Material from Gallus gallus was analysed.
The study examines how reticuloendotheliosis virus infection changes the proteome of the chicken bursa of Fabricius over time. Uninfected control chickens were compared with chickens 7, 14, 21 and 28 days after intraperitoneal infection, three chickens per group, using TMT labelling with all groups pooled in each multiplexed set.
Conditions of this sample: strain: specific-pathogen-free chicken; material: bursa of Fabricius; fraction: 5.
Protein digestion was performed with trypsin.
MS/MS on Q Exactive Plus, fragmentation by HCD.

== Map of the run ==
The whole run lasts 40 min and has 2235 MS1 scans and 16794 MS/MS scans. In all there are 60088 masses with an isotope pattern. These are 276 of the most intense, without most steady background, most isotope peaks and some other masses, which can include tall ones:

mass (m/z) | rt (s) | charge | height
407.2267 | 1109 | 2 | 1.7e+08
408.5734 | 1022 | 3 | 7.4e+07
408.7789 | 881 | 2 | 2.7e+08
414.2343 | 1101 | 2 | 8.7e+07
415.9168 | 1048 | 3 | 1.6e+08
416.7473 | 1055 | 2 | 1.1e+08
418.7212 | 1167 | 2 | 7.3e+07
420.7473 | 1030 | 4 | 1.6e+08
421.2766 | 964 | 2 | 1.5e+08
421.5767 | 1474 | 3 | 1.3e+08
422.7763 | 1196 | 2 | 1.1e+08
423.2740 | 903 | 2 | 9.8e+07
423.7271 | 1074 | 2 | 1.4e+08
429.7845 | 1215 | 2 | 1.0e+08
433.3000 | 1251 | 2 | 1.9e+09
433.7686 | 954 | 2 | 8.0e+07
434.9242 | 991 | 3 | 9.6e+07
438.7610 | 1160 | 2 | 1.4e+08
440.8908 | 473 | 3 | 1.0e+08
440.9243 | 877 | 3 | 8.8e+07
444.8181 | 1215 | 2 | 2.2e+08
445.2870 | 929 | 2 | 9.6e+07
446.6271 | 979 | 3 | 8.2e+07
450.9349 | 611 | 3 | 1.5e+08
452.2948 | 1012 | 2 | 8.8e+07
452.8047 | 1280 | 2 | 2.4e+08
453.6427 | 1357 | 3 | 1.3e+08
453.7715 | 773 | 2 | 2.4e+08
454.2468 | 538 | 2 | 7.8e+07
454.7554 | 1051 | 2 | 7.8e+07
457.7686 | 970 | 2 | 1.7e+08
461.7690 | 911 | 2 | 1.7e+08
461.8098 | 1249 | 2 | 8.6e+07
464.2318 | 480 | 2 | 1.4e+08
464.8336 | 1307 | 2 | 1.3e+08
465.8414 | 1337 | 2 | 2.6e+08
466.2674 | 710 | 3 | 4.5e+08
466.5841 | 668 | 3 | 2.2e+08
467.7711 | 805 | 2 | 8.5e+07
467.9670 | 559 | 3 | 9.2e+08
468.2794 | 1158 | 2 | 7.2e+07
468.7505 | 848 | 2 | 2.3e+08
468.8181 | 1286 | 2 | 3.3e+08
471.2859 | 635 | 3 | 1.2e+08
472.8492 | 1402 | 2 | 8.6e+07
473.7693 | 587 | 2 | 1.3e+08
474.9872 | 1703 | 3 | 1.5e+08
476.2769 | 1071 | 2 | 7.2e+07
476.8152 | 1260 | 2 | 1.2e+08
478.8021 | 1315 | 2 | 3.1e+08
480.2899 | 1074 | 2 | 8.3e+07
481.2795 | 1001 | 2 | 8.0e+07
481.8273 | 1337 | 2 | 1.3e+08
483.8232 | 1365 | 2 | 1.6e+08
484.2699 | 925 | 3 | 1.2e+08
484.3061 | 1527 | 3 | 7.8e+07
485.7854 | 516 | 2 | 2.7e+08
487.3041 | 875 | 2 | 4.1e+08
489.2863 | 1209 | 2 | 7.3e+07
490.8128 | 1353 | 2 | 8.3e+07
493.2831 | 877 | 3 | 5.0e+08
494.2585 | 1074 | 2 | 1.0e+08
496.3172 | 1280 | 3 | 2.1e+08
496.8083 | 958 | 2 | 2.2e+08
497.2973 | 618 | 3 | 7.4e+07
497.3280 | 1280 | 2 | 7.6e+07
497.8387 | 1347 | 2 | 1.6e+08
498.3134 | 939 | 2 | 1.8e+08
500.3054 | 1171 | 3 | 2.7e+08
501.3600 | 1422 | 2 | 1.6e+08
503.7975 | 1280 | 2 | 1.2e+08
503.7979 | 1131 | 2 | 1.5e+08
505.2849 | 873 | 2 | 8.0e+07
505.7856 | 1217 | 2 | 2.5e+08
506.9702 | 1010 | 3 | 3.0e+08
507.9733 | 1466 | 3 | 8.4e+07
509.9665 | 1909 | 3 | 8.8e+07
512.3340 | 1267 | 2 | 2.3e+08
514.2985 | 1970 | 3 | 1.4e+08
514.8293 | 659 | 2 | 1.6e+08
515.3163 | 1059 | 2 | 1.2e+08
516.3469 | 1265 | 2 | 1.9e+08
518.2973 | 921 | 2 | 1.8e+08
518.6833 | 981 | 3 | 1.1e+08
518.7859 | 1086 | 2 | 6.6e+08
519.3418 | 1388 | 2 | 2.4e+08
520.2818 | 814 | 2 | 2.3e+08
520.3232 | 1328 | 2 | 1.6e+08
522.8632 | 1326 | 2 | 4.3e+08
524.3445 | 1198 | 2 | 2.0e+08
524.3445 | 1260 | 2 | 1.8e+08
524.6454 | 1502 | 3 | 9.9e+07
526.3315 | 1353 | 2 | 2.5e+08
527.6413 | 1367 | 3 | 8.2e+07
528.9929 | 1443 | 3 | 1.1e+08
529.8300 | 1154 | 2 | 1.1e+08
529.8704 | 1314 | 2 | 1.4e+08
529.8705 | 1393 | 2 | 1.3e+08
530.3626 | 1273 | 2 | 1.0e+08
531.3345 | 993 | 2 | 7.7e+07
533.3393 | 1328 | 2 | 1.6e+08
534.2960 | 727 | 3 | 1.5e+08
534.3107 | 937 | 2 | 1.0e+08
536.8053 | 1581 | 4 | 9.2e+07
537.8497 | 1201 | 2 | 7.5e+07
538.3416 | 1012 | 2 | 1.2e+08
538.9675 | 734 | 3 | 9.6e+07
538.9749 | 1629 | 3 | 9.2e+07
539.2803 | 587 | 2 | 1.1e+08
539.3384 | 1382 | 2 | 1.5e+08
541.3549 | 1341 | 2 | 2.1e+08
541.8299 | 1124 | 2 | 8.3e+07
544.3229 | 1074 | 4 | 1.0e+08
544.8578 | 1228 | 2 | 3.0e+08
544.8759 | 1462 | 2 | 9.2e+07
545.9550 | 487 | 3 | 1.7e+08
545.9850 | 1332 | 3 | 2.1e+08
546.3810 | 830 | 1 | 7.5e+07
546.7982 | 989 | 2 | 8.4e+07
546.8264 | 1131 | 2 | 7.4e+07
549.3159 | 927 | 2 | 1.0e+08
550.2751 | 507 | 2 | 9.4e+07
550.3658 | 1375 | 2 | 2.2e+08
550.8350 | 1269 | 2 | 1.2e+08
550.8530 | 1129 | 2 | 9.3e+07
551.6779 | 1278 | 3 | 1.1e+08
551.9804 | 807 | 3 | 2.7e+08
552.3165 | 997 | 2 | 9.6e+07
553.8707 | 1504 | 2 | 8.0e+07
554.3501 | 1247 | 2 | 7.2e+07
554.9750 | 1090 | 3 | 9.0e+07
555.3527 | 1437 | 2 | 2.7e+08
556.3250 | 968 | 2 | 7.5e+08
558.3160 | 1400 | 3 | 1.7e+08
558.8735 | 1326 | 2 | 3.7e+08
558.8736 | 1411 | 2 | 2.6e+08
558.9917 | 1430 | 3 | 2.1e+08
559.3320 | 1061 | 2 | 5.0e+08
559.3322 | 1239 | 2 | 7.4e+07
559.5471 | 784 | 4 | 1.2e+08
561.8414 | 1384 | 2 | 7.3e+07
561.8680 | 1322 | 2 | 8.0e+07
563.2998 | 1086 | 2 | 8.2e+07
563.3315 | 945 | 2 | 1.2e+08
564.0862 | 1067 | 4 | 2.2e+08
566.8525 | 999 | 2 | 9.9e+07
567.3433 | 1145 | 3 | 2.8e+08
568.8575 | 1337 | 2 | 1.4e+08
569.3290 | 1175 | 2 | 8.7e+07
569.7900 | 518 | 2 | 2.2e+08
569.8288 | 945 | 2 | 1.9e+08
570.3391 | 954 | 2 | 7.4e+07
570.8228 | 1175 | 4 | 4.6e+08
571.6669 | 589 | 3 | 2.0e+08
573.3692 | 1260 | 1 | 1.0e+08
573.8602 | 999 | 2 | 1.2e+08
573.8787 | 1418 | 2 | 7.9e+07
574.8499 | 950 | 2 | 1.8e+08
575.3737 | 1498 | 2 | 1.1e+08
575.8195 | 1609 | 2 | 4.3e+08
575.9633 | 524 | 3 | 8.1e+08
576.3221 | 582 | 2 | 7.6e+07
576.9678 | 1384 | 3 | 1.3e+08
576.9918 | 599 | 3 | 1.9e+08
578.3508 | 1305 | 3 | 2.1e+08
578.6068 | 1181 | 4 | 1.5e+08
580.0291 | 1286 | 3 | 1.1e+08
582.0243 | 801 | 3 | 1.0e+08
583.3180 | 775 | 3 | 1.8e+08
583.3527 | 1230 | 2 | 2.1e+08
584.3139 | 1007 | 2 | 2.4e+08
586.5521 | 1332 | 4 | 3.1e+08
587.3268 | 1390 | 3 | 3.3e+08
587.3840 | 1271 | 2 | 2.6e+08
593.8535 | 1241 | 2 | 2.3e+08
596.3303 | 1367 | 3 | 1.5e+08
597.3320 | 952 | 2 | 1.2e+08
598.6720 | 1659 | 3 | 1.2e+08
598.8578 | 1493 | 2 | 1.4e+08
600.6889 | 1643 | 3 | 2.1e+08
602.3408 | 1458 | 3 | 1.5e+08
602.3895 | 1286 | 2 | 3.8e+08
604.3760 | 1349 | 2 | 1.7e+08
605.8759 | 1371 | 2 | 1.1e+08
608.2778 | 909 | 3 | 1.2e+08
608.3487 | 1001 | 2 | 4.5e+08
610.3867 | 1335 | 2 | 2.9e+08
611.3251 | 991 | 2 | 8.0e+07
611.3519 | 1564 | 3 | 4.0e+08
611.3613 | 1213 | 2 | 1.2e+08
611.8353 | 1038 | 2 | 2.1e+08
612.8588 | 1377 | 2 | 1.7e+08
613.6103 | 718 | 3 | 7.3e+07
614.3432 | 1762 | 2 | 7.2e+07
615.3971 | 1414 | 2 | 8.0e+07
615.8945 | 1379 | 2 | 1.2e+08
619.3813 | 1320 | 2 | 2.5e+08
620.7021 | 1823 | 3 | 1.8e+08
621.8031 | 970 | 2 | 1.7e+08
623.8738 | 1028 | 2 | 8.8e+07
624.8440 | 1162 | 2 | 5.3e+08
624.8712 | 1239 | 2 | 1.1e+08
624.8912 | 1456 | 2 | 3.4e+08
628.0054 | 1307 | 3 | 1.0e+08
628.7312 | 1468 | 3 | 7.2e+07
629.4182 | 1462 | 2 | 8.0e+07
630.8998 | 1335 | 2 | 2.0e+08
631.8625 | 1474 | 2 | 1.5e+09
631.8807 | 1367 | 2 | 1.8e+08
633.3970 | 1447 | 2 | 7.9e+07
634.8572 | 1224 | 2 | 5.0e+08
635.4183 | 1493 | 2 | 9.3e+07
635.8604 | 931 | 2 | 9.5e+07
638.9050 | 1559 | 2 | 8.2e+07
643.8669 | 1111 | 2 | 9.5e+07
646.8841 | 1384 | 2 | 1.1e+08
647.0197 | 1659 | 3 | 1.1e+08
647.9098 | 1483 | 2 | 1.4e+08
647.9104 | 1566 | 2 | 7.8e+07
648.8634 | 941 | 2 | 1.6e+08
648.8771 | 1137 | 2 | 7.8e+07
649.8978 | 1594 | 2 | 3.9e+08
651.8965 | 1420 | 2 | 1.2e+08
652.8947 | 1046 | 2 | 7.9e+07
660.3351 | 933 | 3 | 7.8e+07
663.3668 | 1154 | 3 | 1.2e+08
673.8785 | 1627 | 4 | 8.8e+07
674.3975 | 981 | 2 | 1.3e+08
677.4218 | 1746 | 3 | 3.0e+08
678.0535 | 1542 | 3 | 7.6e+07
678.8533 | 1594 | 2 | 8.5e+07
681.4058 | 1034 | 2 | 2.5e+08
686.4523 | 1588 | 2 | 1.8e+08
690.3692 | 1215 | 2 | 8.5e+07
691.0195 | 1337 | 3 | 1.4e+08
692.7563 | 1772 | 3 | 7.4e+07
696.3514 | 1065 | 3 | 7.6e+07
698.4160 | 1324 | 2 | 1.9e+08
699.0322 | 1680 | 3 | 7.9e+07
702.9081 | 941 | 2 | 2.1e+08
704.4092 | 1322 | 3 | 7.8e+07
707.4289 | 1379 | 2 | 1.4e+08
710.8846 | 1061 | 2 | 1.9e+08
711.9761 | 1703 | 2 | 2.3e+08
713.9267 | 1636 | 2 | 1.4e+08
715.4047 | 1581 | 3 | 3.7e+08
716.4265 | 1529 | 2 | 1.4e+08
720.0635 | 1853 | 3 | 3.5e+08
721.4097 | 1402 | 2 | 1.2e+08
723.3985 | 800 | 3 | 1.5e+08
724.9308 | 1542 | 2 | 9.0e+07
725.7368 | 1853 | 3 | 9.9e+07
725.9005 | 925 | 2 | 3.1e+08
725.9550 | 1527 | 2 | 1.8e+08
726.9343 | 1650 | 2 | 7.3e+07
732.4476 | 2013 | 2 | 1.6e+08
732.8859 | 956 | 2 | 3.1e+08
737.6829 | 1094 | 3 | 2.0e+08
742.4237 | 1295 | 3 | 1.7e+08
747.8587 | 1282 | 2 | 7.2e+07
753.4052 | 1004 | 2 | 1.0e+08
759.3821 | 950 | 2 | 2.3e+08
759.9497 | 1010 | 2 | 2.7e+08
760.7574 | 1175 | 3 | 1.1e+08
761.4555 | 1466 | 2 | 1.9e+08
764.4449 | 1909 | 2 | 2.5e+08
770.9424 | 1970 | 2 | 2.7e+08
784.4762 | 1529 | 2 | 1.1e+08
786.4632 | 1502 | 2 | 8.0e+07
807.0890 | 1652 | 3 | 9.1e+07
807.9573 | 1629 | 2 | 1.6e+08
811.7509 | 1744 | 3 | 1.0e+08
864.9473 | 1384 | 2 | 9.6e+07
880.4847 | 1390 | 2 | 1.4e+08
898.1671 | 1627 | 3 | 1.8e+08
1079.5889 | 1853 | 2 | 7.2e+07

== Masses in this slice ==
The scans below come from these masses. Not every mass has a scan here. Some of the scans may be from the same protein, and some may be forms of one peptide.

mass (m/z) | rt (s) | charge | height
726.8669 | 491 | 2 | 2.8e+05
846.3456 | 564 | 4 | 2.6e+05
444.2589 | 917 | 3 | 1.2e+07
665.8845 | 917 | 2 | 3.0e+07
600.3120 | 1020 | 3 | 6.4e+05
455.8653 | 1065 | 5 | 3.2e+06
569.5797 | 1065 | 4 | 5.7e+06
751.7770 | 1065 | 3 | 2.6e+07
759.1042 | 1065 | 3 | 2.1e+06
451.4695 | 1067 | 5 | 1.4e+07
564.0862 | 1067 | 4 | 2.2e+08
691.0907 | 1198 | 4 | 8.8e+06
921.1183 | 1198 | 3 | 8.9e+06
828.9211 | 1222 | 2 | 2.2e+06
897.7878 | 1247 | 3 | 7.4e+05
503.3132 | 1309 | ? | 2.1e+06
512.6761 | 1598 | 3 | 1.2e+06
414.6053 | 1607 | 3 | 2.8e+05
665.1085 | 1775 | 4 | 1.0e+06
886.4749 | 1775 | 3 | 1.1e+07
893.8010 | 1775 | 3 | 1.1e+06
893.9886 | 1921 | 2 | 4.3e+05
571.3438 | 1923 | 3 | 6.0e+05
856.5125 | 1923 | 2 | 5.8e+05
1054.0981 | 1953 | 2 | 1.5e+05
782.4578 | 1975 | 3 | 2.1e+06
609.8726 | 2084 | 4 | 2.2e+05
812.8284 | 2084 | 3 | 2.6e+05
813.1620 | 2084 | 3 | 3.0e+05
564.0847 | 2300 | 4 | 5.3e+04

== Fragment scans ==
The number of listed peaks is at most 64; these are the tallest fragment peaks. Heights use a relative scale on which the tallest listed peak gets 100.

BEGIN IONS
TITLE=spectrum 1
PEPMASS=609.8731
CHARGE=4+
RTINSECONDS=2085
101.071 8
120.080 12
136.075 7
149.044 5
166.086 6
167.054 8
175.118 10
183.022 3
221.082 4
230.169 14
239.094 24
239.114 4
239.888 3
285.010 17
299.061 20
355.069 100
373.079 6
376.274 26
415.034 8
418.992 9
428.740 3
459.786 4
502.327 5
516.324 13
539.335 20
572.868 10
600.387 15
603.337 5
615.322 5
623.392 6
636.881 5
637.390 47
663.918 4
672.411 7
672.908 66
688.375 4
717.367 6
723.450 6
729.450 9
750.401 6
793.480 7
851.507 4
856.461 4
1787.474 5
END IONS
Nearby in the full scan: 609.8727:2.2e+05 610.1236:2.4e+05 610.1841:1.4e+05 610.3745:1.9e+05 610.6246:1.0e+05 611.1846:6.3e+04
Ion assignments: 672.91 = b8(2+), 637.39 = b7(2+), 376.27 = y1, 539.34 = y2, 230.17 = cleaved tag, 516.32 = b5(2+), 572.87 = b6(2+), 729.45 = b9(2+), 101.07 = imm. Q, 136.08 = imm. Y, 793.48 = b10(2+), 723.45 = y4, 851.51 = y5, 459.79 = b4(2+)
Proposed sequence: (+229.16)-TK(+229.16)ETLLEAIQQIAYK(+229.16) [99%]
Source protein: Collagen alpha-1(XIV) chain (COL14A1, P32018)

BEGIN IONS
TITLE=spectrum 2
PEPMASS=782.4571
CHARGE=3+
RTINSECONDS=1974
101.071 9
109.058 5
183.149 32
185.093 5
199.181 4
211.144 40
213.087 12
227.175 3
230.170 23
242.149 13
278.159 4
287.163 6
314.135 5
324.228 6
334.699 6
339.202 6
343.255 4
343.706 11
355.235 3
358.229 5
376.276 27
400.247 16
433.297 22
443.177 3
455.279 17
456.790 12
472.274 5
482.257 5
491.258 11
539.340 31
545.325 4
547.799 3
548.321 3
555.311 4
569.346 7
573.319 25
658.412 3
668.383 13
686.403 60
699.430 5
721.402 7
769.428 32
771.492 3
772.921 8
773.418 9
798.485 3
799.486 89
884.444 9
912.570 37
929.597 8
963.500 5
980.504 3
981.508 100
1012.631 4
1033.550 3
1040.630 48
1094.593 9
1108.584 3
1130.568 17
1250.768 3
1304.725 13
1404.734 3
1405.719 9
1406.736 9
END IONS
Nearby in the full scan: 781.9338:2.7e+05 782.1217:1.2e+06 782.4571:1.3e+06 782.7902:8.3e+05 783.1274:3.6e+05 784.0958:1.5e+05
Ion assignments: 981.51 = y6, 799.49 = b5, 686.40 = b4, 1040.63 = b7, 211.14 = internal-PL, 912.57 = b6, 183.15 = internal-PL-28, 769.43 = y4, 539.34 = y2, 376.28 = y1, 573.32 = b3, 230.17 = cleaved tag, 242.15 = internal-LQ, 668.38 = y3, 1304.73 = y9, 213.09 = internal-PD, 491.26 = y6(2+), 1094.59 = y7, 101.07 = imm. Q, 324.23 = internal-PLL, 339.20 = internal-LQP, 482.26 = y6-18(2+), 314.14 = internal-PDT, 185.09 = internal-PD-28, 358.23 = b1, 472.27 = b2, 963.50 = y6-18, 555.31 = b3-18, 545.33 = a3, 1012.63 = a7, 199.18 = internal-LL-28, 443.18 = internal-PDTE, 658.41 = a4, 227.18 = internal-LL, 547.80 = y7(2+), 1250.77 = b9, 771.49 = a5, 355.24 = internal-LLQ
Proposed sequence: (+229.16)-QNTLLLQPLLPDTEYK(+229.16) with an M+1 precursor [99%]
Source protein: Collagen alpha-1(XIV) chain (COL14A1, P32018)

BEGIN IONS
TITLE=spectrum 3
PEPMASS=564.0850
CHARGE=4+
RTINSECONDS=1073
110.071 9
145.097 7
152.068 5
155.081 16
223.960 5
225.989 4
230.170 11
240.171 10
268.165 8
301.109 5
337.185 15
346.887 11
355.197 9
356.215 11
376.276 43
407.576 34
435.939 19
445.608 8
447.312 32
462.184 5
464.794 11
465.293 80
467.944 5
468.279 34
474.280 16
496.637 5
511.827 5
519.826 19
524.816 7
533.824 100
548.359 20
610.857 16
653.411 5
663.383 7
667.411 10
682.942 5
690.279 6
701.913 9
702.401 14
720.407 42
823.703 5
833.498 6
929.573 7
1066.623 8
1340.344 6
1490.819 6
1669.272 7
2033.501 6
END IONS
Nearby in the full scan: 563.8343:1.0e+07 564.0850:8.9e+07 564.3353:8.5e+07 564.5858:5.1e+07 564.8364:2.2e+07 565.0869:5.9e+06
Ion assignments: 533.82 = b5(2+), 465.29 = b4(2+), 376.28 = y1, 720.41 = y5, 468.28 = internal-PGLSI, 407.58 = b7(3+), 447.31 = y2, 548.36 = y3, 474.28 = b9(3+), 155.08 = internal-PG, 610.86 = b7(2+), 702.40 = y5-18, 230.17 = cleaved tag, 356.22 = b5(3+), 667.41 = b8(2+), 701.91 = b9-18(2+), 355.20 = internal-PGLS, 110.07 = imm. H, 1066.62 = b5, 268.17 = internal-PGL, 663.38 = y4, 929.57 = b4, 524.82 = b5-18(2+), 833.50 = y6
Proposed sequence: (+229.16)-IK(+229.16)NDHPGLSIGDTAK(+229.16) [99%]
Source protein: High mobility group protein B2 (HMGB2, P26584)

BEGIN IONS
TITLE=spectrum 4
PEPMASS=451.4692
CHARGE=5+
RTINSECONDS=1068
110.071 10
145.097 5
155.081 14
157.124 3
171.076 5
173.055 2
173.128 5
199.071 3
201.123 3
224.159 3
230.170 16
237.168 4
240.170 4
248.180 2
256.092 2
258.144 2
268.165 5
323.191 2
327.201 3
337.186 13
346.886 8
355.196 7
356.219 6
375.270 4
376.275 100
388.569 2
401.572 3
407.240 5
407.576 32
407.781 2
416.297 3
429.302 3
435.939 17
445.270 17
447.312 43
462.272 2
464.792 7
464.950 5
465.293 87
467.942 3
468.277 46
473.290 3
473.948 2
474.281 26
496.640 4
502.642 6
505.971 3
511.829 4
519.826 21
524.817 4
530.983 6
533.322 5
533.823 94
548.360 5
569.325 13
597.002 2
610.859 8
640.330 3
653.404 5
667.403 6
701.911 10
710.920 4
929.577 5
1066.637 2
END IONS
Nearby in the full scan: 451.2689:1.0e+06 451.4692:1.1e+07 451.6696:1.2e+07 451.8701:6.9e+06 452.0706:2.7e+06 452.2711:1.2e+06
Same neutral mass as scan 3, in a different charge state and at about the same time. Shared peaks include scan 3's b5(3+), b7(2+), b7(3+), b8(2+), b9(3+), y1, y2 and y3.
Ion assignments: 376.28 = y1, 533.82 = b5(2+), 465.29 = b4(2+), 468.28 = internal-PGLSI, 447.31 = y2, 407.58 = b7(3+), 474.28 = b9(3+), 445.27 = b8(3+), 230.17 = cleaved tag, 155.08 = internal-PG, 569.33 = b12(3+), 110.07 = imm. H, 701.91 = b9-18(2+), 610.86 = b7(2+), 355.20 = internal-PGLS, 530.98 = b11(3+), 356.22 = b5(3+), 667.40 = b8(2+), 173.13 = internal-LS-28, 929.58 = b4, 548.36 = y3, 268.17 = internal-PGL, 710.92 = b9(2+), 524.82 = b5-18(2+), 201.12 = internal-LS, 429.30 = y2-18, 224.16 = y2(2+), 407.78 = b3(2+), 258.14 = internal-GLS, 173.06 = internal-GD, 1066.64 = b5, 388.57 = b6(3+), 323.19 = y4-18(2+)
Proposed sequence: (+229.16)-IK(+229.16)NDHPGLSIGDTAK(+229.16) [99%]
Source protein: High mobility group protein B2 (HMGB2, P26584)

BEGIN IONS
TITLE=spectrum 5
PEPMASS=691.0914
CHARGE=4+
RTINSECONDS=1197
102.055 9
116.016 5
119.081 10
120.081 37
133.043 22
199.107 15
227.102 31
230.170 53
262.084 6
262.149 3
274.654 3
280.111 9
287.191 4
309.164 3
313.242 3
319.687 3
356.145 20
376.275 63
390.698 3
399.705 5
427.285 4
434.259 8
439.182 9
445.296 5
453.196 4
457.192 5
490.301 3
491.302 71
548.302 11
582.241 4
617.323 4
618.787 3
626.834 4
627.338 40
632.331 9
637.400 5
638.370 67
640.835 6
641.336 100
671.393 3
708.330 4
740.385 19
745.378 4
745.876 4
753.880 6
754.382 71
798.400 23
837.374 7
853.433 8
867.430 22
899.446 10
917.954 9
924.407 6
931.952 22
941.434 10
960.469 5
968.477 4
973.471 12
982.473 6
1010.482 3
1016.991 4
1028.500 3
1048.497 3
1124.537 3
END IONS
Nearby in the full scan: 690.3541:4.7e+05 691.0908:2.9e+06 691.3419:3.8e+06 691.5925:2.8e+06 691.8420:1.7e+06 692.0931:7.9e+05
Ion assignments: 641.34 = b7(2+), 491.30 = y2, 754.38 = b9(2+), 638.37 = y3, 376.28 = y1, 230.17 = cleaved tag, 120.08 = imm. F, 227.10 = internal-PE, 798.40 = y4, 931.95 = b12(2+), 133.04 = imm. C(cam), 867.43 = b11(2+), 356.15 = internal-EPE, 199.11 = internal-PE-28, 973.47 = b13-18(2+), 548.30 = b3, 899.45 = y5, 102.06 = imm. E, 632.33 = b7-18(2+), 434.26 = b2, 837.37 = b5, 982.47 = b13(2+), 924.41 = b6, 262.08 = internal-TC(+57.02), 457.19 = internal-PEET, 445.30 = internal-SK(+229.16), 399.71 = y4(2+), 582.24 = internal-PEPEE, 745.88 = b9-17(2+), 427.29 = internal-SK(+229.16)-18, 453.20 = internal-PEPE, 745.38 = b9-18(2+), 708.33 = b4, 287.19 = b1, 618.79 = y8-18(2+), 671.39 = internal-ESK(+229.16)P, 390.70 = y4-18(2+), 1010.48 = y6-18, 319.69 = y3(2+)
Proposed sequence: (+229.16)-GFNC(+57.02)ESK(+229.16)PEPEETC(+57.02)FDK(+229.16) [99%]
Source protein: Fibronectin (FN1, P11722)

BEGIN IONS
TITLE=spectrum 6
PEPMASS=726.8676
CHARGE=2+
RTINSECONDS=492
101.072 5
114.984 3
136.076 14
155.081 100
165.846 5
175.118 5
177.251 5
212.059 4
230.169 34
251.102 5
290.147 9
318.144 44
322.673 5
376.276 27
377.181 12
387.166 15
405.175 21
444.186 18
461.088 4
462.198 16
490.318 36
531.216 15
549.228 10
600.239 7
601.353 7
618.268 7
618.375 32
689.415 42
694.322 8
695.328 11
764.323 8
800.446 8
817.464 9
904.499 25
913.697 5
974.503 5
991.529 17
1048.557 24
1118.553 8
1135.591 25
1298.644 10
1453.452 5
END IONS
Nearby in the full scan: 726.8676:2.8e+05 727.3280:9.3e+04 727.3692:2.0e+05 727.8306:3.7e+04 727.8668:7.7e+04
Ion assignments: nothing assigned
Proposed sequence: no confident match

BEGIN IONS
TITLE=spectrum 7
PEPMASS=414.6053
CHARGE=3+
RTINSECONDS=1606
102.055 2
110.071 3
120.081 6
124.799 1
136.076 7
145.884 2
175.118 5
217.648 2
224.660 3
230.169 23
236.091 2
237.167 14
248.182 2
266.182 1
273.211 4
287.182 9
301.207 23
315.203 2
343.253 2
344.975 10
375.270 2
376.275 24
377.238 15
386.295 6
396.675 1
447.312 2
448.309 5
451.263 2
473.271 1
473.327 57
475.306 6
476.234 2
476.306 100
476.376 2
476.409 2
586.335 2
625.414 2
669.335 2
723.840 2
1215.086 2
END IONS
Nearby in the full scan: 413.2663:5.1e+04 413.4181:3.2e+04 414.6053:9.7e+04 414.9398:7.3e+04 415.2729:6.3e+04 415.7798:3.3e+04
Ion assignments: 476.31 = b2, 473.33 = y2, 376.28 = y1, 230.17 = cleaved tag, 377.24 = b1, 237.17 = y2(2+), 120.08 = imm. F, 448.31 = a2
Proposed sequence: (+229.16)-FVPPVPK(+229.16) [45%]
Source protein: Fidgetin-like protein 1 (FIGNL1, A0A8V0X8J6), if the peptide is right

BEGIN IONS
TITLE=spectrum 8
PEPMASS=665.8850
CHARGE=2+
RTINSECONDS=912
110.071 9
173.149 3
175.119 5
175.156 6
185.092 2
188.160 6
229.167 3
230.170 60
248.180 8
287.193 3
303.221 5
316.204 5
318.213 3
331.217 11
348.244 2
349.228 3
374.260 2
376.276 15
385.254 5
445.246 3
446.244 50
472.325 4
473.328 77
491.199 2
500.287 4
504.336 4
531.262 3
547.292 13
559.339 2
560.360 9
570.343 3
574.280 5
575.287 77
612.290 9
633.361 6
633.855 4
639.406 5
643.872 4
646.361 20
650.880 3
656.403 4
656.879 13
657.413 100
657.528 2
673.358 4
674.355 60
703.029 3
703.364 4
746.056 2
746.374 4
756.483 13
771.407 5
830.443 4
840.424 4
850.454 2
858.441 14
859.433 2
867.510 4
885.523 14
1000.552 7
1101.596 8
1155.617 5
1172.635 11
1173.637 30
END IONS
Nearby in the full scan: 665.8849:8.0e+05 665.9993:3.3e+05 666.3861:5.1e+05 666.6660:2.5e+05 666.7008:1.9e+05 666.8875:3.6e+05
Ion assignments: 657.41 = y4, 575.29 = b3, 473.33 = y2, 674.36 = b4, 230.17 = cleaved tag, 446.24 = b2, 646.36 = a4, 376.28 = y1, 858.44 = b6, 885.52 = y6, 656.88 = prec-18(2+), 756.48 = y5, 547.29 = a3, 331.22 = b1, 560.36 = y3, 1000.55 = y7, 303.22 = a1, 639.41 = y4-18, 771.41 = b5, 867.51 = y6-18, 830.44 = a6, 840.42 = b6-18, 185.09 = internal-PS
Proposed sequence: (+229.16)-TDEVPSPK(+229.16) [99%]
Source protein: Fibronectin (FN1, P11722)

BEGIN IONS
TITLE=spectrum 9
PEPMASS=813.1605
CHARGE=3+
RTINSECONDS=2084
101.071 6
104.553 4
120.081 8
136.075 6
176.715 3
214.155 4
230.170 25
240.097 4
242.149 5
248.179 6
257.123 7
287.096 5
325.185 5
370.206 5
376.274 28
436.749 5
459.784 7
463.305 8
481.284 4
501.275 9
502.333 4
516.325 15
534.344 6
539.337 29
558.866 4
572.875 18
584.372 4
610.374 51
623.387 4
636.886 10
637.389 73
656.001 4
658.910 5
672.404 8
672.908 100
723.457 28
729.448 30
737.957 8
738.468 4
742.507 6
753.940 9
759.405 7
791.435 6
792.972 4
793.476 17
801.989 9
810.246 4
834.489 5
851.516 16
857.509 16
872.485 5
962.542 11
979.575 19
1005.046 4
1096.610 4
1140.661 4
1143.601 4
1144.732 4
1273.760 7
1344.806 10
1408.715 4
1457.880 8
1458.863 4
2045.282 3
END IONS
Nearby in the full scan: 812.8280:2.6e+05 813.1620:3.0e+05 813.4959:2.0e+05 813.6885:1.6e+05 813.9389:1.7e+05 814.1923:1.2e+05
Ion assignments: 672.91 = b8(2+), 637.39 = b7(2+), 610.37 = y3, 729.45 = b9(2+), 539.34 = y2, 376.27 = y1, 723.46 = y4, 230.17 = cleaved tag, 979.58 = y6, 572.88 = b6(2+), 793.48 = b10(2+), 857.51 = b11(2+), 851.52 = y5, 516.33 = b5(2+), 962.54 = y6-17, 1344.81 = b8, 1457.88 = b9, 1273.76 = b7, 459.78 = b4(2+), 257.12 = internal-QQ, 136.08 = imm. Y, 101.07 = imm. Q, 370.21 = internal-IQQ, 834.49 = y5-17, 242.15 = internal-IQ, 214.16 = internal-IQ-28, 1144.73 = b6
Proposed sequence: (+229.16)-TK(+229.16)ETLLEAIQQIAYK(+229.16) with an M+1 precursor [99%]
Source protein: Collagen alpha-1(XIV) chain (COL14A1, P32018)

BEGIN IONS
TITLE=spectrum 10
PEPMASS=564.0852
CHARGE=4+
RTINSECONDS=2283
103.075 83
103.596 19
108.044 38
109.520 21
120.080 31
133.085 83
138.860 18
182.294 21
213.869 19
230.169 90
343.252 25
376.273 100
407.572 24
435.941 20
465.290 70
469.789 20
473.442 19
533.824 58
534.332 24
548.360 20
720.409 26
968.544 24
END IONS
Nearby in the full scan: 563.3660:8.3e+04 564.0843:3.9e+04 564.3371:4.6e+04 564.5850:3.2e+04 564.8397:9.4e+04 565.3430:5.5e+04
Same precursor as scan 3, but 20 min later. The peaks in common include that scan's b4(2+), b5(2+), b7(3+), y1, y3 and y5.
Ion assignments: 376.27 = y1, 230.17 = cleaved tag, 465.29 = b4(2+), 533.82 = b5(2+), 720.41 = y5, 343.25 = b1, 407.57 = b7(3+), 548.36 = y3
Proposed sequence: (+229.16)-IK(+229.16)NDHPGLSIGDTAK(+229.16) [99%]
Source protein: High mobility group protein B2 (HMGB2, P26584)

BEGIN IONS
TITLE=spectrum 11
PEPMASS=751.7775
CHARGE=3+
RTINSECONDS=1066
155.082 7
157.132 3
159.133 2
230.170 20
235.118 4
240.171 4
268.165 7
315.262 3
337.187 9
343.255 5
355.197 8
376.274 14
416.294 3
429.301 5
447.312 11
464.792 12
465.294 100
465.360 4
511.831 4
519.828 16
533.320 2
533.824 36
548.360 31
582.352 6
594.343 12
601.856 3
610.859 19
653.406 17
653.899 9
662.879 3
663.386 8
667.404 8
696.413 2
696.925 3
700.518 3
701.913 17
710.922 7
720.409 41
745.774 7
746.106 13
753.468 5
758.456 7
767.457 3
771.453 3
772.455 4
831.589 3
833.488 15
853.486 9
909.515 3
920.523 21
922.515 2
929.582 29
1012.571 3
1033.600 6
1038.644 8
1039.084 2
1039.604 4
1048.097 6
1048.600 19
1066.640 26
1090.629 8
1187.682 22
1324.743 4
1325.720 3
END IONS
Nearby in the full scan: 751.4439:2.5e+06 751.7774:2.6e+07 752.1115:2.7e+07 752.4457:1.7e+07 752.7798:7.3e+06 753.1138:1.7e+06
Same neutral mass as scan 3, at another charge and at about the same time. Recurring here: that scan's b7(2+), b8(2+), y1, y2, y3, y4, y5 and y6.
Ion assignments: 465.29 = b4(2+), 720.41 = y5, 533.82 = b5(2+), 548.36 = y3, 929.58 = b4, 1066.64 = b5, 1187.68 = y10, 920.52 = y7, 230.17 = cleaved tag, 610.86 = b7(2+), 701.91 = b9-18(2+), 833.49 = y6, 376.27 = y1, 746.11 = prec-17(3+), 594.34 = y10(2+), 447.31 = y2, 853.49 = b12(2+), 663.39 = y4, 355.20 = internal-PGLS, 1090.63 = y9, 667.40 = b8(2+), 1038.64 = a5, 745.77 = prec-18(3+), 268.17 = internal-PGL, 710.92 = b9(2+), 155.08 = internal-PG, 758.46 = b10-18(2+), 582.35 = b6(2+), 1033.60 = y8, 429.30 = y2-18, 343.26 = b1, 1324.74 = y11, 235.12 = internal-HP, 767.46 = b10(2+), 700.52 = b2, 601.86 = b7-18(2+), 662.88 = y11(2+), 315.26 = a1
Proposed sequence: (+229.16)-IK(+229.16)NDHPGLSIGDTAK(+229.16) [99%]
Source protein: High mobility group protein B2 (HMGB2, P26584)

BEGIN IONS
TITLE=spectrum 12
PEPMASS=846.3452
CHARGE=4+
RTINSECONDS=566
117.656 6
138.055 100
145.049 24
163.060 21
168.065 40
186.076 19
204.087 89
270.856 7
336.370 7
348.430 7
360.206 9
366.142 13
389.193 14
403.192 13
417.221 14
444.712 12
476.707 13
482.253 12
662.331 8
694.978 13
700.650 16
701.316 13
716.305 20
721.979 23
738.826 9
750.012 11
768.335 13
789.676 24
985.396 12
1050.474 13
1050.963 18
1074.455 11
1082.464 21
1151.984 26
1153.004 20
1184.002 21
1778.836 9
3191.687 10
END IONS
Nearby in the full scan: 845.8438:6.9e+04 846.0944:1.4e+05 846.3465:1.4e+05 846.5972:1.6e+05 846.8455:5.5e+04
Ion assignments: 138.06 = oxonium HexNAc fragment, 204.09 = oxonium HexNAc, 168.07 = oxonium HexNAc-2H2O, 789.68 = Y1(3+), 721.98 = Y0(3+), 1184.00 = Y1(2+), 1082.46 = Y0(2+), 186.08 = oxonium HexNAc-H2O, 417.22 = y4, 476.71 = b6(2+), 366.14 = oxonium HexHexNAc, 403.19 = b5(2+), 985.40 = y8, 482.25 = b2, 360.21 = y3
Proposed sequence: (+229.16)-HDEGHM(+15.99)LN(+1216.42)C(+57.02)TC(+57.02)FGQGR with an M+2 precursor [90%]
Source protein: Fibronectin (FN1, P11722)

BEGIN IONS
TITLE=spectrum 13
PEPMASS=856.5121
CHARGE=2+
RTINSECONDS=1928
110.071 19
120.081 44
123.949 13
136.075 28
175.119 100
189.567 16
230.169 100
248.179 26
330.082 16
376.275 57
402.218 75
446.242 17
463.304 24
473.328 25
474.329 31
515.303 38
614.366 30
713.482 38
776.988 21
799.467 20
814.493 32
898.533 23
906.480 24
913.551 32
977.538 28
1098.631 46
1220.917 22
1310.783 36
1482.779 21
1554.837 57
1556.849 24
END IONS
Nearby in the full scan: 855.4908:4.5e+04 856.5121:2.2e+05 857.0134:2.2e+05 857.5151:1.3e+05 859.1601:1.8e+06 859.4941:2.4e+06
Ion assignments: 230.17 = cleaved tag, 175.12 = y1, 402.22 = b2, 1098.63 = y10, 515.30 = b3, 1310.78 = y12, 814.49 = b6, 913.55 = b7, 614.37 = b4, 898.53 = y8, 799.47 = y7
Proposed sequence: (+229.16)-GDIVTVVSPVLLDR [90%]
Source protein: Cadherin-13 (CDH13, P33150)

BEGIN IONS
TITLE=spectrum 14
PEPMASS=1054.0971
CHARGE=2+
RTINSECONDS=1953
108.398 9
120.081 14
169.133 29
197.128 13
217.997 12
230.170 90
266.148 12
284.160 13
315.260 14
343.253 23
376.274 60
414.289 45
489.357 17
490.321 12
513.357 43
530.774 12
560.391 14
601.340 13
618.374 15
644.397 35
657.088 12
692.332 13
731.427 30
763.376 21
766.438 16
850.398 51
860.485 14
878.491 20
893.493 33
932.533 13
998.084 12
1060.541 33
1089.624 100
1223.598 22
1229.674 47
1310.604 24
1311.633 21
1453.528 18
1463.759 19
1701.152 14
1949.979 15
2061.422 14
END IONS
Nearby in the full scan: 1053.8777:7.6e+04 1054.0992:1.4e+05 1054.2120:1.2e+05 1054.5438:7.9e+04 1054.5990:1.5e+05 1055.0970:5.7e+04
Ion assignments: 230.17 = cleaved tag, 376.27 = y1, 414.29 = b2, 513.36 = b3, 644.40 = b4, 731.43 = b5, 343.25 = b1, 878.49 = b6, 489.36 = y2, 120.08 = imm. F, 560.39 = y3, 315.26 = a1, 860.49 = b6-18
Proposed sequence: (+229.16)-IAVMSFPAEGVESAIK(+229.16) [99%]
Source protein: Cyclin-G-associated kinase (GAK, A0A8V0YRN4)

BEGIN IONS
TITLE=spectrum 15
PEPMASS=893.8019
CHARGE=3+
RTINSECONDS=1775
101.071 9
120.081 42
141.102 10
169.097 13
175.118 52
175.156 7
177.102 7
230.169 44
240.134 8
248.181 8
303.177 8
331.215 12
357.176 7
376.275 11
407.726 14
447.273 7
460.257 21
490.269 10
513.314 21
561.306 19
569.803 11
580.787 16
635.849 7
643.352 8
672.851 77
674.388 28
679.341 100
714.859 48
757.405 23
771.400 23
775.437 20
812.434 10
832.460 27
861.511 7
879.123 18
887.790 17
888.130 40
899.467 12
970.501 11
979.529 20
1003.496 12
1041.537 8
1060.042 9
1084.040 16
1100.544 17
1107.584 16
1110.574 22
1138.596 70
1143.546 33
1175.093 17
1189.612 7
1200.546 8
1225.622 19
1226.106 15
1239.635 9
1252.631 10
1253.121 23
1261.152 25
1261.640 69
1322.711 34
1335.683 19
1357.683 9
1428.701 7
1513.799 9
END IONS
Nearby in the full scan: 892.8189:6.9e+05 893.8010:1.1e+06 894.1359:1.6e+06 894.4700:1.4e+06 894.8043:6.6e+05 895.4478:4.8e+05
Ion assignments: 1138.60 = y11, 175.12 = y1, 230.17 = cleaved tag, 120.08 = imm. F, 888.13 = prec-17(3+), 1322.71 = y13, 674.39 = b4, 832.46 = b6, 1110.57 = y21(2+), 460.26 = b2, 513.31 = y4, 775.44 = b5, 979.53 = b7, 561.31 = b3, 887.79 = prec-18(3+), 1175.09 = y22(2+), 1107.58 = b8, 169.10 = internal-PA, 899.47 = y8, 331.22 = b1, 1003.50 = y19(2+), 970.50 = y9, 569.80 = y11(2+), 141.10 = internal-PA-28, 812.43 = y7, 1357.68 = b10, 101.07 = imm. Q, 1060.04 = y20(2+), 1041.54 = y10, 240.13 = internal-PAA, 303.18 = y2, 1428.70 = b11
Proposed sequence: (+229.16)-TETITGFQIDAIPAASGQNPIQR plus a sodium ion in place of a proton (+21.982 Da), site not determined [90%]
Source protein: Fibronectin (FN1, P11722)

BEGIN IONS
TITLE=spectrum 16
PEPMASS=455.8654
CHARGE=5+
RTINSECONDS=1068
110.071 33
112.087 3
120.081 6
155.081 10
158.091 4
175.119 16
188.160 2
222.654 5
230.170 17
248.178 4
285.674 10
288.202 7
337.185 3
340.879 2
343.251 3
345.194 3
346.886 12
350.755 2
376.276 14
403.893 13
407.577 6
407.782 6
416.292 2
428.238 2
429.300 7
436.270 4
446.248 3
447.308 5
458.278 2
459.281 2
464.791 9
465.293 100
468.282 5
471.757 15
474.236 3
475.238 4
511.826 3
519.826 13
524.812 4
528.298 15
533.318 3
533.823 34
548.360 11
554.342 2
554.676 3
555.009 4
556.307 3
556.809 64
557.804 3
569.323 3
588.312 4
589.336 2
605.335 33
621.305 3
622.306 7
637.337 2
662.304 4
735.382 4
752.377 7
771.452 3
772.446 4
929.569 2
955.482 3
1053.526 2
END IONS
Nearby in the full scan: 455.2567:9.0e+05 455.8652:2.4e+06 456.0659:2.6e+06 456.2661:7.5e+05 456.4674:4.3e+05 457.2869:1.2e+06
Against scan 10, this peptide measures about 21.98 Da heavier. The peaks in common include that scan's b1, b4(2+), b5(2+), b7(3+), y1 and y3.
Ion assignments: 465.29 = b4(2+), 556.81 = y9(2+), 533.82 = b5(2+), 110.07 = imm. H, 605.34 = y10(2+), 230.17 = cleaved tag, 471.76 = y7(2+), 528.30 = y8(2+), 376.28 = y1, 548.36 = y3, 155.08 = internal-PG, 429.30 = y2-18, 407.58 = b7(3+), 407.78 = b3(2+), 468.28 = internal-PGLSI, 447.31 = y2, 524.81 = b5-18(2+), 343.25 = b1, 350.76 = b2(2+), 428.24 = y6(2+), 929.57 = b4
Proposed sequence: (+229.16)-IK(+229.16)NDHPGLSIGDTAK(+229.16) with a sodium ion in place of a proton (+21.982 Da) (unlocalised) [90%]
Source protein: High mobility group protein B2 (HMGB2, P26584)

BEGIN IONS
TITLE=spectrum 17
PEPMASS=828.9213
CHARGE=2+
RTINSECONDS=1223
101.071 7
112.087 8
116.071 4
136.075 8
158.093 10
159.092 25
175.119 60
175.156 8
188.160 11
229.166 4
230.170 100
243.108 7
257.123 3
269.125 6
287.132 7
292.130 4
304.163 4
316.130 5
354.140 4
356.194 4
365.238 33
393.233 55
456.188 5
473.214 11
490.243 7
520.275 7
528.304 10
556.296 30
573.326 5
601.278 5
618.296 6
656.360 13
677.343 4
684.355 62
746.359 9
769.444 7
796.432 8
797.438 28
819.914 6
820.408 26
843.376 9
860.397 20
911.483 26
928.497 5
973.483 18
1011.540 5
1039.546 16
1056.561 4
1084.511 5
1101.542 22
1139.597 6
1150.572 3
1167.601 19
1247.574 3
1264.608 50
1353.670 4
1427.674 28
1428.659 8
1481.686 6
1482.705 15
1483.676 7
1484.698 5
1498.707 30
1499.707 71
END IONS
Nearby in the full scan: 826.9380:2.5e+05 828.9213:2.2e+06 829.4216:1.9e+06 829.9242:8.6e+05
Ion assignments: 230.17 = cleaved tag, 684.36 = b3, 175.12 = y1, 393.23 = b1, 1264.61 = y9, 365.24 = a1, 556.30 = b2, 797.44 = b4, 911.48 = b5, 820.41 = prec-17(2+), 159.09 = imm. W, 1101.54 = y8, 860.40 = y6, 1167.60 = b7, 973.48 = y7, 1039.55 = b6, 1482.71 = b9, 656.36 = a3, 473.21 = y3-17, 158.09 = y1-17, 528.30 = a2, 843.38 = y6-17, 746.36 = y5, 136.08 = imm. Y, 112.09 = imm. R-17, 101.07 = imm. Q, 490.24 = y3, 243.11 = internal-NQ, 769.44 = a4, 287.13 = y2-17, 618.30 = y4, 819.91 = prec-18(2+), 1139.60 = a7, 1084.51 = y8-17, 316.13 = internal-WE, 601.28 = y4-17, 1011.54 = a6, 292.13 = internal-YQ, 1353.67 = b8, 304.16 = y2, 356.19 = internal-QIN, 1247.57 = y9-17, 257.12 = internal-QQ, 1150.57 = b7-17
Proposed sequence: (+229.16)-YYQINQQWER [99%]
Source protein: Fibronectin (FN1, P11722)

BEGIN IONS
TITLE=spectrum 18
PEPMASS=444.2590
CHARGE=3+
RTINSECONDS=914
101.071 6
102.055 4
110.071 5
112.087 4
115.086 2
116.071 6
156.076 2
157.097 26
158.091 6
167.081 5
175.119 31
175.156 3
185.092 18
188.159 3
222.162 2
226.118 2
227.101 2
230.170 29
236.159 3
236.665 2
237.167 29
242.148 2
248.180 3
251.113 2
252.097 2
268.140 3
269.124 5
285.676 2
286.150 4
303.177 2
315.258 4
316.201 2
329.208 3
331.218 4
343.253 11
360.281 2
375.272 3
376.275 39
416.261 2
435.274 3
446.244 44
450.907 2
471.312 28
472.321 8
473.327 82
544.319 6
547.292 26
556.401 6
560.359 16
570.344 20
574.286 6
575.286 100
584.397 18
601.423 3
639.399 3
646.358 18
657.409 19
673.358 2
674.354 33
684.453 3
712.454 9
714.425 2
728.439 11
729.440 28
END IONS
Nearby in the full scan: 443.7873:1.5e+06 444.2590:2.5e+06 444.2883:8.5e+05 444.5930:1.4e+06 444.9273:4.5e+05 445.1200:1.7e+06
Same neutral mass as scan 8, at another charge and at about the same time. The peaks in common include that scan's b1, b2, b3, b4, y1, y2, y3 and y4.
Ion assignments: 575.29 = b3, 473.33 = y2, 446.24 = b2, 376.28 = y1, 674.35 = b4, 237.17 = y2(2+), 230.17 = cleaved tag, 547.29 = a3, 157.10 = internal-PS-28, 657.41 = y4, 646.36 = a4, 185.09 = internal-PS, 560.36 = y3, 167.08 = internal-PS-18, 331.22 = b1, 102.06 = imm. E, 639.40 = y4-18, 329.21 = y4(2+)
Proposed sequence: (+229.16)-TDEVPSPK(+229.16) [99%]
Source protein: Fibronectin (FN1, P11722)

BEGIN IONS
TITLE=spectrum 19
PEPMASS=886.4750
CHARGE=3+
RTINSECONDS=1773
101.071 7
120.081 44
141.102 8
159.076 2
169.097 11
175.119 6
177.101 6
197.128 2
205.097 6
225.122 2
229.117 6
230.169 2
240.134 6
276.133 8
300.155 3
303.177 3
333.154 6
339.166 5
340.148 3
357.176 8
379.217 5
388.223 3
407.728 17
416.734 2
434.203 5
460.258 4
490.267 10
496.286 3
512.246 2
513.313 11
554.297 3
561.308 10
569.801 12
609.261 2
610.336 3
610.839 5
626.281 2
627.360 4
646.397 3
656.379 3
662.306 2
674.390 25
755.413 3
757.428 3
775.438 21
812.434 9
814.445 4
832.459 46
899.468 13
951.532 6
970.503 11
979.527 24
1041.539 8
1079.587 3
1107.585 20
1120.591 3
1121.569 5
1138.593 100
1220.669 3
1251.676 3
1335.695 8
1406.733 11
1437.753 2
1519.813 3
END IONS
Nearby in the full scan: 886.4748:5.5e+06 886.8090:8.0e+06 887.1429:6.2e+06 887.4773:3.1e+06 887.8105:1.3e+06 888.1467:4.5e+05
Against scan 15, the neutral mass is about 21.98 Da lighter. Shared peaks include that scan's y2, y4, y7, y8, y9, y10, y11 and y11(2+). Shifted by that mass: scan 15's b10 to 1335.70, b11 to 1406.73.
Ion assignments: 1138.59 = y11, 832.46 = b6, 120.08 = imm. F, 674.39 = b4, 979.53 = b7, 775.44 = b5, 1107.59 = b8, 899.47 = y8, 569.80 = y11(2+), 513.31 = y4, 970.50 = y9, 1406.73 = b11, 169.10 = internal-PA, 561.31 = b3, 812.43 = y7, 1041.54 = y10, 276.13 = internal-FQ, 1335.70 = b10, 357.18 = internal-QID, 141.10 = internal-PA-28, 101.07 = imm. Q, 333.15 = internal-GFQ, 175.12 = y1, 240.13 = internal-PAA, 205.10 = internal-GF, 951.53 = a7, 229.12 = internal-ID, 177.10 = internal-GF-28, 1121.57 = y11-17, 434.20 = internal-TGFQ, 627.36 = y5, 460.26 = b2, 814.45 = b6-18, 1519.81 = b12, 1220.67 = b9, 1120.59 = y11-18, 1251.68 = y12, 755.41 = y6, 496.29 = y4-17, 1079.59 = a8, 656.38 = b4-18, 646.40 = a4, 757.43 = b5-18, 300.16 = internal-IDA, 303.18 = y2, 512.25 = internal-PAASGQ, 159.08 = internal-TG, 1437.75 = y14, 230.17 = cleaved tag
Proposed sequence: (+229.16)-TETITGFQIDAIPAASGQNPIQR [99%]
Source protein: Fibronectin (FN1, P11722)

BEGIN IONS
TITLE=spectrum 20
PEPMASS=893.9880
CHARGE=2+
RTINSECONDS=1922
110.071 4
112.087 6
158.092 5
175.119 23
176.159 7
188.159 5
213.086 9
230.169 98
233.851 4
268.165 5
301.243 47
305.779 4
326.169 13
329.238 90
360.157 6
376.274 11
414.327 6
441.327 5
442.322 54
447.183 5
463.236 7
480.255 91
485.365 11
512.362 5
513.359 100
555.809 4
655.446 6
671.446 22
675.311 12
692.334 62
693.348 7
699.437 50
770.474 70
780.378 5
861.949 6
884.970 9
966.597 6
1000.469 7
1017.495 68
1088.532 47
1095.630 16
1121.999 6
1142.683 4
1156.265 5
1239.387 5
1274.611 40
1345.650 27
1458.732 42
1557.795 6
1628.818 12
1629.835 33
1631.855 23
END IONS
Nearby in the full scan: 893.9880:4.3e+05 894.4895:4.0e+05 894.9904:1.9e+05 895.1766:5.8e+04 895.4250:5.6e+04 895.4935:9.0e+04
Ion assignments: 513.36 = b3, 230.17 = cleaved tag, 480.26 = y4, 329.24 = b1, 770.47 = b5, 1017.50 = y9, 692.33 = y6, 442.32 = b2, 699.44 = b4, 1088.53 = y10, 301.24 = a1, 1458.73 = y13, 1274.61 = y11, 1345.65 = y12, 175.12 = y1, 671.45 = a4, 1095.63 = b8, 326.17 = internal-PVE, 675.31 = y6-17, 485.37 = a3, 213.09 = internal-PD, 1000.47 = y9-17, 112.09 = imm. R-17, 414.33 = a2, 360.16 = internal-PDF, 966.60 = b7, 447.18 = internal-PDFS, 158.09 = y1-17, 268.17 = internal-APV
Proposed sequence: (+229.16)-VLAWAPVEPDFSAR [99%]
Source protein: tRNA pseudouridine(38/39) synthase (PUS3, A0A8V0ZYZ1)

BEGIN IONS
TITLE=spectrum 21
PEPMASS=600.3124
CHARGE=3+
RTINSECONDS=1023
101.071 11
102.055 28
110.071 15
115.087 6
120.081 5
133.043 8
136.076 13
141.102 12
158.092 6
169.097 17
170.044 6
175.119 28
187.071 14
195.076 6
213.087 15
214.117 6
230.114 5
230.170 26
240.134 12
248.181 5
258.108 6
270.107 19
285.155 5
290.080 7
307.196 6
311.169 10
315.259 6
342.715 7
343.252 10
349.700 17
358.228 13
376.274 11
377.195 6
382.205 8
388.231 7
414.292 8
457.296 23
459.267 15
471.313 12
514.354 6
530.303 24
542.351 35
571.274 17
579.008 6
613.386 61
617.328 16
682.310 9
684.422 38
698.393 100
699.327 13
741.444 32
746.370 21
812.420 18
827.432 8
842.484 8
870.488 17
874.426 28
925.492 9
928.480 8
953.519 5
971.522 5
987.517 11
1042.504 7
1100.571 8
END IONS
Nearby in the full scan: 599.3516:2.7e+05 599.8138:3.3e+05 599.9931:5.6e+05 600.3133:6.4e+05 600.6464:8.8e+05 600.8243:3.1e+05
Ion assignments: 175.12 = y1, 102.06 = imm. E, 874.43 = b5, 230.17 = cleaved tag, 457.30 = b2, 746.37 = b4, 812.42 = y7, 571.27 = y5, 617.33 = b3, 110.07 = imm. H, 699.33 = y6, 358.23 = b1, 101.07 = imm. Q, 987.52 = b6, 925.49 = y8, 682.31 = y6-17, 133.04 = imm. C(cam), 158.09 = y1-17, 377.20 = y3
Proposed sequence: (+229.16)-QVC(+57.02)EQLIQGHMAR [99%]
Source protein: Collagen alpha-1(XIV) chain (COL14A1, P32018)

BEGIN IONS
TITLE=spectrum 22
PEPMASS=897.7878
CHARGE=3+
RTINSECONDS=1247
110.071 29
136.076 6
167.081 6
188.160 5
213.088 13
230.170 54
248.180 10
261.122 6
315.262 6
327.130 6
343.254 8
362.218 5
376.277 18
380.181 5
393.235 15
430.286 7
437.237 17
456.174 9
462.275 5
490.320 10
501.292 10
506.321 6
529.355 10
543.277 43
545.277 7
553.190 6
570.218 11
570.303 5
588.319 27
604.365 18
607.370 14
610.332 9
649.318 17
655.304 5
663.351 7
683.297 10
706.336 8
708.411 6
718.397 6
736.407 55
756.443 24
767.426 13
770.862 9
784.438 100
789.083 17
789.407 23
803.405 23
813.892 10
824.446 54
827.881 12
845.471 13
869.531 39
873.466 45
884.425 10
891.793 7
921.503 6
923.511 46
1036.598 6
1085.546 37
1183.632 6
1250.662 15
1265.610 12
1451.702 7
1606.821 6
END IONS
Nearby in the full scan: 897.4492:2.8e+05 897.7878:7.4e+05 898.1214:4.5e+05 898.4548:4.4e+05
Ion assignments: nothing assigned
Proposed sequence: no peptide assigned

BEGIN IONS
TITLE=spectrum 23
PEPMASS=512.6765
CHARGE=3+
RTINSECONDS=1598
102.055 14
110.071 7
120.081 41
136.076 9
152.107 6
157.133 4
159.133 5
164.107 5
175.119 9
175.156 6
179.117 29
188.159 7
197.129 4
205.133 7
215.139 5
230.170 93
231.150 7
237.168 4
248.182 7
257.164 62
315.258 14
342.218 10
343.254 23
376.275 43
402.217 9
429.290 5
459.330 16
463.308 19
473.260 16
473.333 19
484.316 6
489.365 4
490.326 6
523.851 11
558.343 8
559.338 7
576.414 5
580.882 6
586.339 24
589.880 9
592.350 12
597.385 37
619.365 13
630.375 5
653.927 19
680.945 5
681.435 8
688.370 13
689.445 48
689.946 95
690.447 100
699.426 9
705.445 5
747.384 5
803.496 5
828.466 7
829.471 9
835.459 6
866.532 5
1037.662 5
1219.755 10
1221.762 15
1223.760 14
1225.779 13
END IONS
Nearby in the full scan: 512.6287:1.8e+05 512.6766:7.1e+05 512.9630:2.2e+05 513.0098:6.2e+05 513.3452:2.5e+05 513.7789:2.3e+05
Ion assignments: 230.17 = cleaved tag, 376.28 = y1, 120.08 = imm. F, 597.39 = y6(2+), 343.25 = b1, 459.33 = y4(2+), 315.26 = a1, 102.06 = imm. E, 619.37 = b3, 523.85 = y5(2+), 490.33 = b2
Proposed sequence: (+229.16)-LFEALK(+229.16)K(+229.16) [35%] or (+229.16)-IFEK(+229.16)IAK(+229.16) [25%] or (+229.16)-IFEALK(+229.16)K(+229.16) [10%] or (+229.16)-IFEAIK(+229.16)K(+229.16) [10%]
Source protein: tRNA pseudouridine(38/39) synthase (PUS3, A0A8V0ZYZ1), if the peptide is right

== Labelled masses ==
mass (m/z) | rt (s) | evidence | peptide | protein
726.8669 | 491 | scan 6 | unlabelled | -
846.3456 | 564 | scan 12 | (+229.16)-HDEGHM(+15.99)LN(+1216.42)C(+57.02)TC(+57.02)FGQGR with an M+2 precursor | FN1
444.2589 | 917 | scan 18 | (+229.16)-TDEVPSPK(+229.16) | FN1
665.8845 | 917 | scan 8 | (+229.16)-TDEVPSPK(+229.16) | FN1
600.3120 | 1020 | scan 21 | (+229.16)-QVC(+57.02)EQLIQGHMAR | COL14A1
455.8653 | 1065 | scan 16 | (+229.16)-IK(+229.16)NDHPGLSIGDTAK(+229.16) and a sodium ion in place of a proton (+21.982 Da), position not fixed by the fragments | HMGB2
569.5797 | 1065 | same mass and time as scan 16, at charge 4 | (+229.16)-IK(+229.16)NDHPGLSIGDTAK(+229.16) plus a sodium ion in place of a proton (+21.982 Da), site not determined | HMGB2
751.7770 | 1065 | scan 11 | (+229.16)-IK(+229.16)NDHPGLSIGDTAK(+229.16) | HMGB2
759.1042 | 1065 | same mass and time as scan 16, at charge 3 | (+229.16)-IK(+229.16)NDHPGLSIGDTAK(+229.16) plus a sodium ion in place of a proton (+21.982 Da), site not determined | HMGB2
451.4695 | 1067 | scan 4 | (+229.16)-IK(+229.16)NDHPGLSIGDTAK(+229.16) | HMGB2
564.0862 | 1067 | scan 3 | (+229.16)-IK(+229.16)NDHPGLSIGDTAK(+229.16) | HMGB2
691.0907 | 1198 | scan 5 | (+229.16)-GFNC(+57.02)ESK(+229.16)PEPEETC(+57.02)FDK(+229.16) | FN1
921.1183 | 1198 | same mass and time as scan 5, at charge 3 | (+229.16)-GFNC(+57.02)ESK(+229.16)PEPEETC(+57.02)FDK(+229.16) | FN1
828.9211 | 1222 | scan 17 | (+229.16)-YYQINQQWER | FN1
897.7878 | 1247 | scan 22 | unlabelled | -
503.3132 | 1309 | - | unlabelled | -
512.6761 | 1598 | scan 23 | (+229.16)-LFEALK(+229.16)K(+229.16) (only a guess) | PUS3, if the peptide is right
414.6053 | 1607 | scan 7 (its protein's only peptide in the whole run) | (+229.16)-FVPPVPK(+229.16) (only a guess) | FIGNL1, if the peptide is right (rests on one peptide)
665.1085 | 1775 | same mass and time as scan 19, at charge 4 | (+229.16)-TETITGFQIDAIPAASGQNPIQR | FN1
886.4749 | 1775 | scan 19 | (+229.16)-TETITGFQIDAIPAASGQNPIQR | FN1
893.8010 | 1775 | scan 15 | (+229.16)-TETITGFQIDAIPAASGQNPIQR, carrying a sodium ion in place of a proton (+21.982 Da) at an undetermined site | FN1
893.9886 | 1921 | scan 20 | (+229.16)-VLAWAPVEPDFSAR | PUS3
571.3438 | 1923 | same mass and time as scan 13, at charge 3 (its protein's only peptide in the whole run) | (+229.16)-GDIVTVVSPVLLDR | CDH13 (rests on one peptide)
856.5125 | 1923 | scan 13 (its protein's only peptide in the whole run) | (+229.16)-GDIVTVVSPVLLDR | CDH13 (rests on one peptide)
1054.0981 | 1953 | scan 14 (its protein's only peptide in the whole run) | (+229.16)-IAVMSFPAEGVESAIK(+229.16) | GAK (rests on one peptide)
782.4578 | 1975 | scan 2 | (+229.16)-QNTLLLQPLLPDTEYK(+229.16) with an M+1 precursor | COL14A1
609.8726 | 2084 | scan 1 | (+229.16)-TK(+229.16)ETLLEAIQQIAYK(+229.16) | COL14A1
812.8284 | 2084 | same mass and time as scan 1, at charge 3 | (+229.16)-TK(+229.16)ETLLEAIQQIAYK(+229.16) | COL14A1
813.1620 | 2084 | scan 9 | (+229.16)-TK(+229.16)ETLLEAIQQIAYK(+229.16) with an M+1 precursor | COL14A1
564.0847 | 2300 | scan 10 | (+229.16)-IK(+229.16)NDHPGLSIGDTAK(+229.16) | HMGB2

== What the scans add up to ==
- Scans 1, 2, 9 and 21: 3 peptides of Collagen alpha-1(XIV) chain (COL14A1, P32018). These scans cover residues 794-809, 1102-1116 and 1632-1644 of its 1888 residues.
- Scans 5, 8, 12, 15, 17, 18 and 19: 5 peptides of Fibronectin (FN1, P11722). These scans cover residues 60-69, 86-102, 540-555, 908-915 and 1933-1955 of its 2483 residues.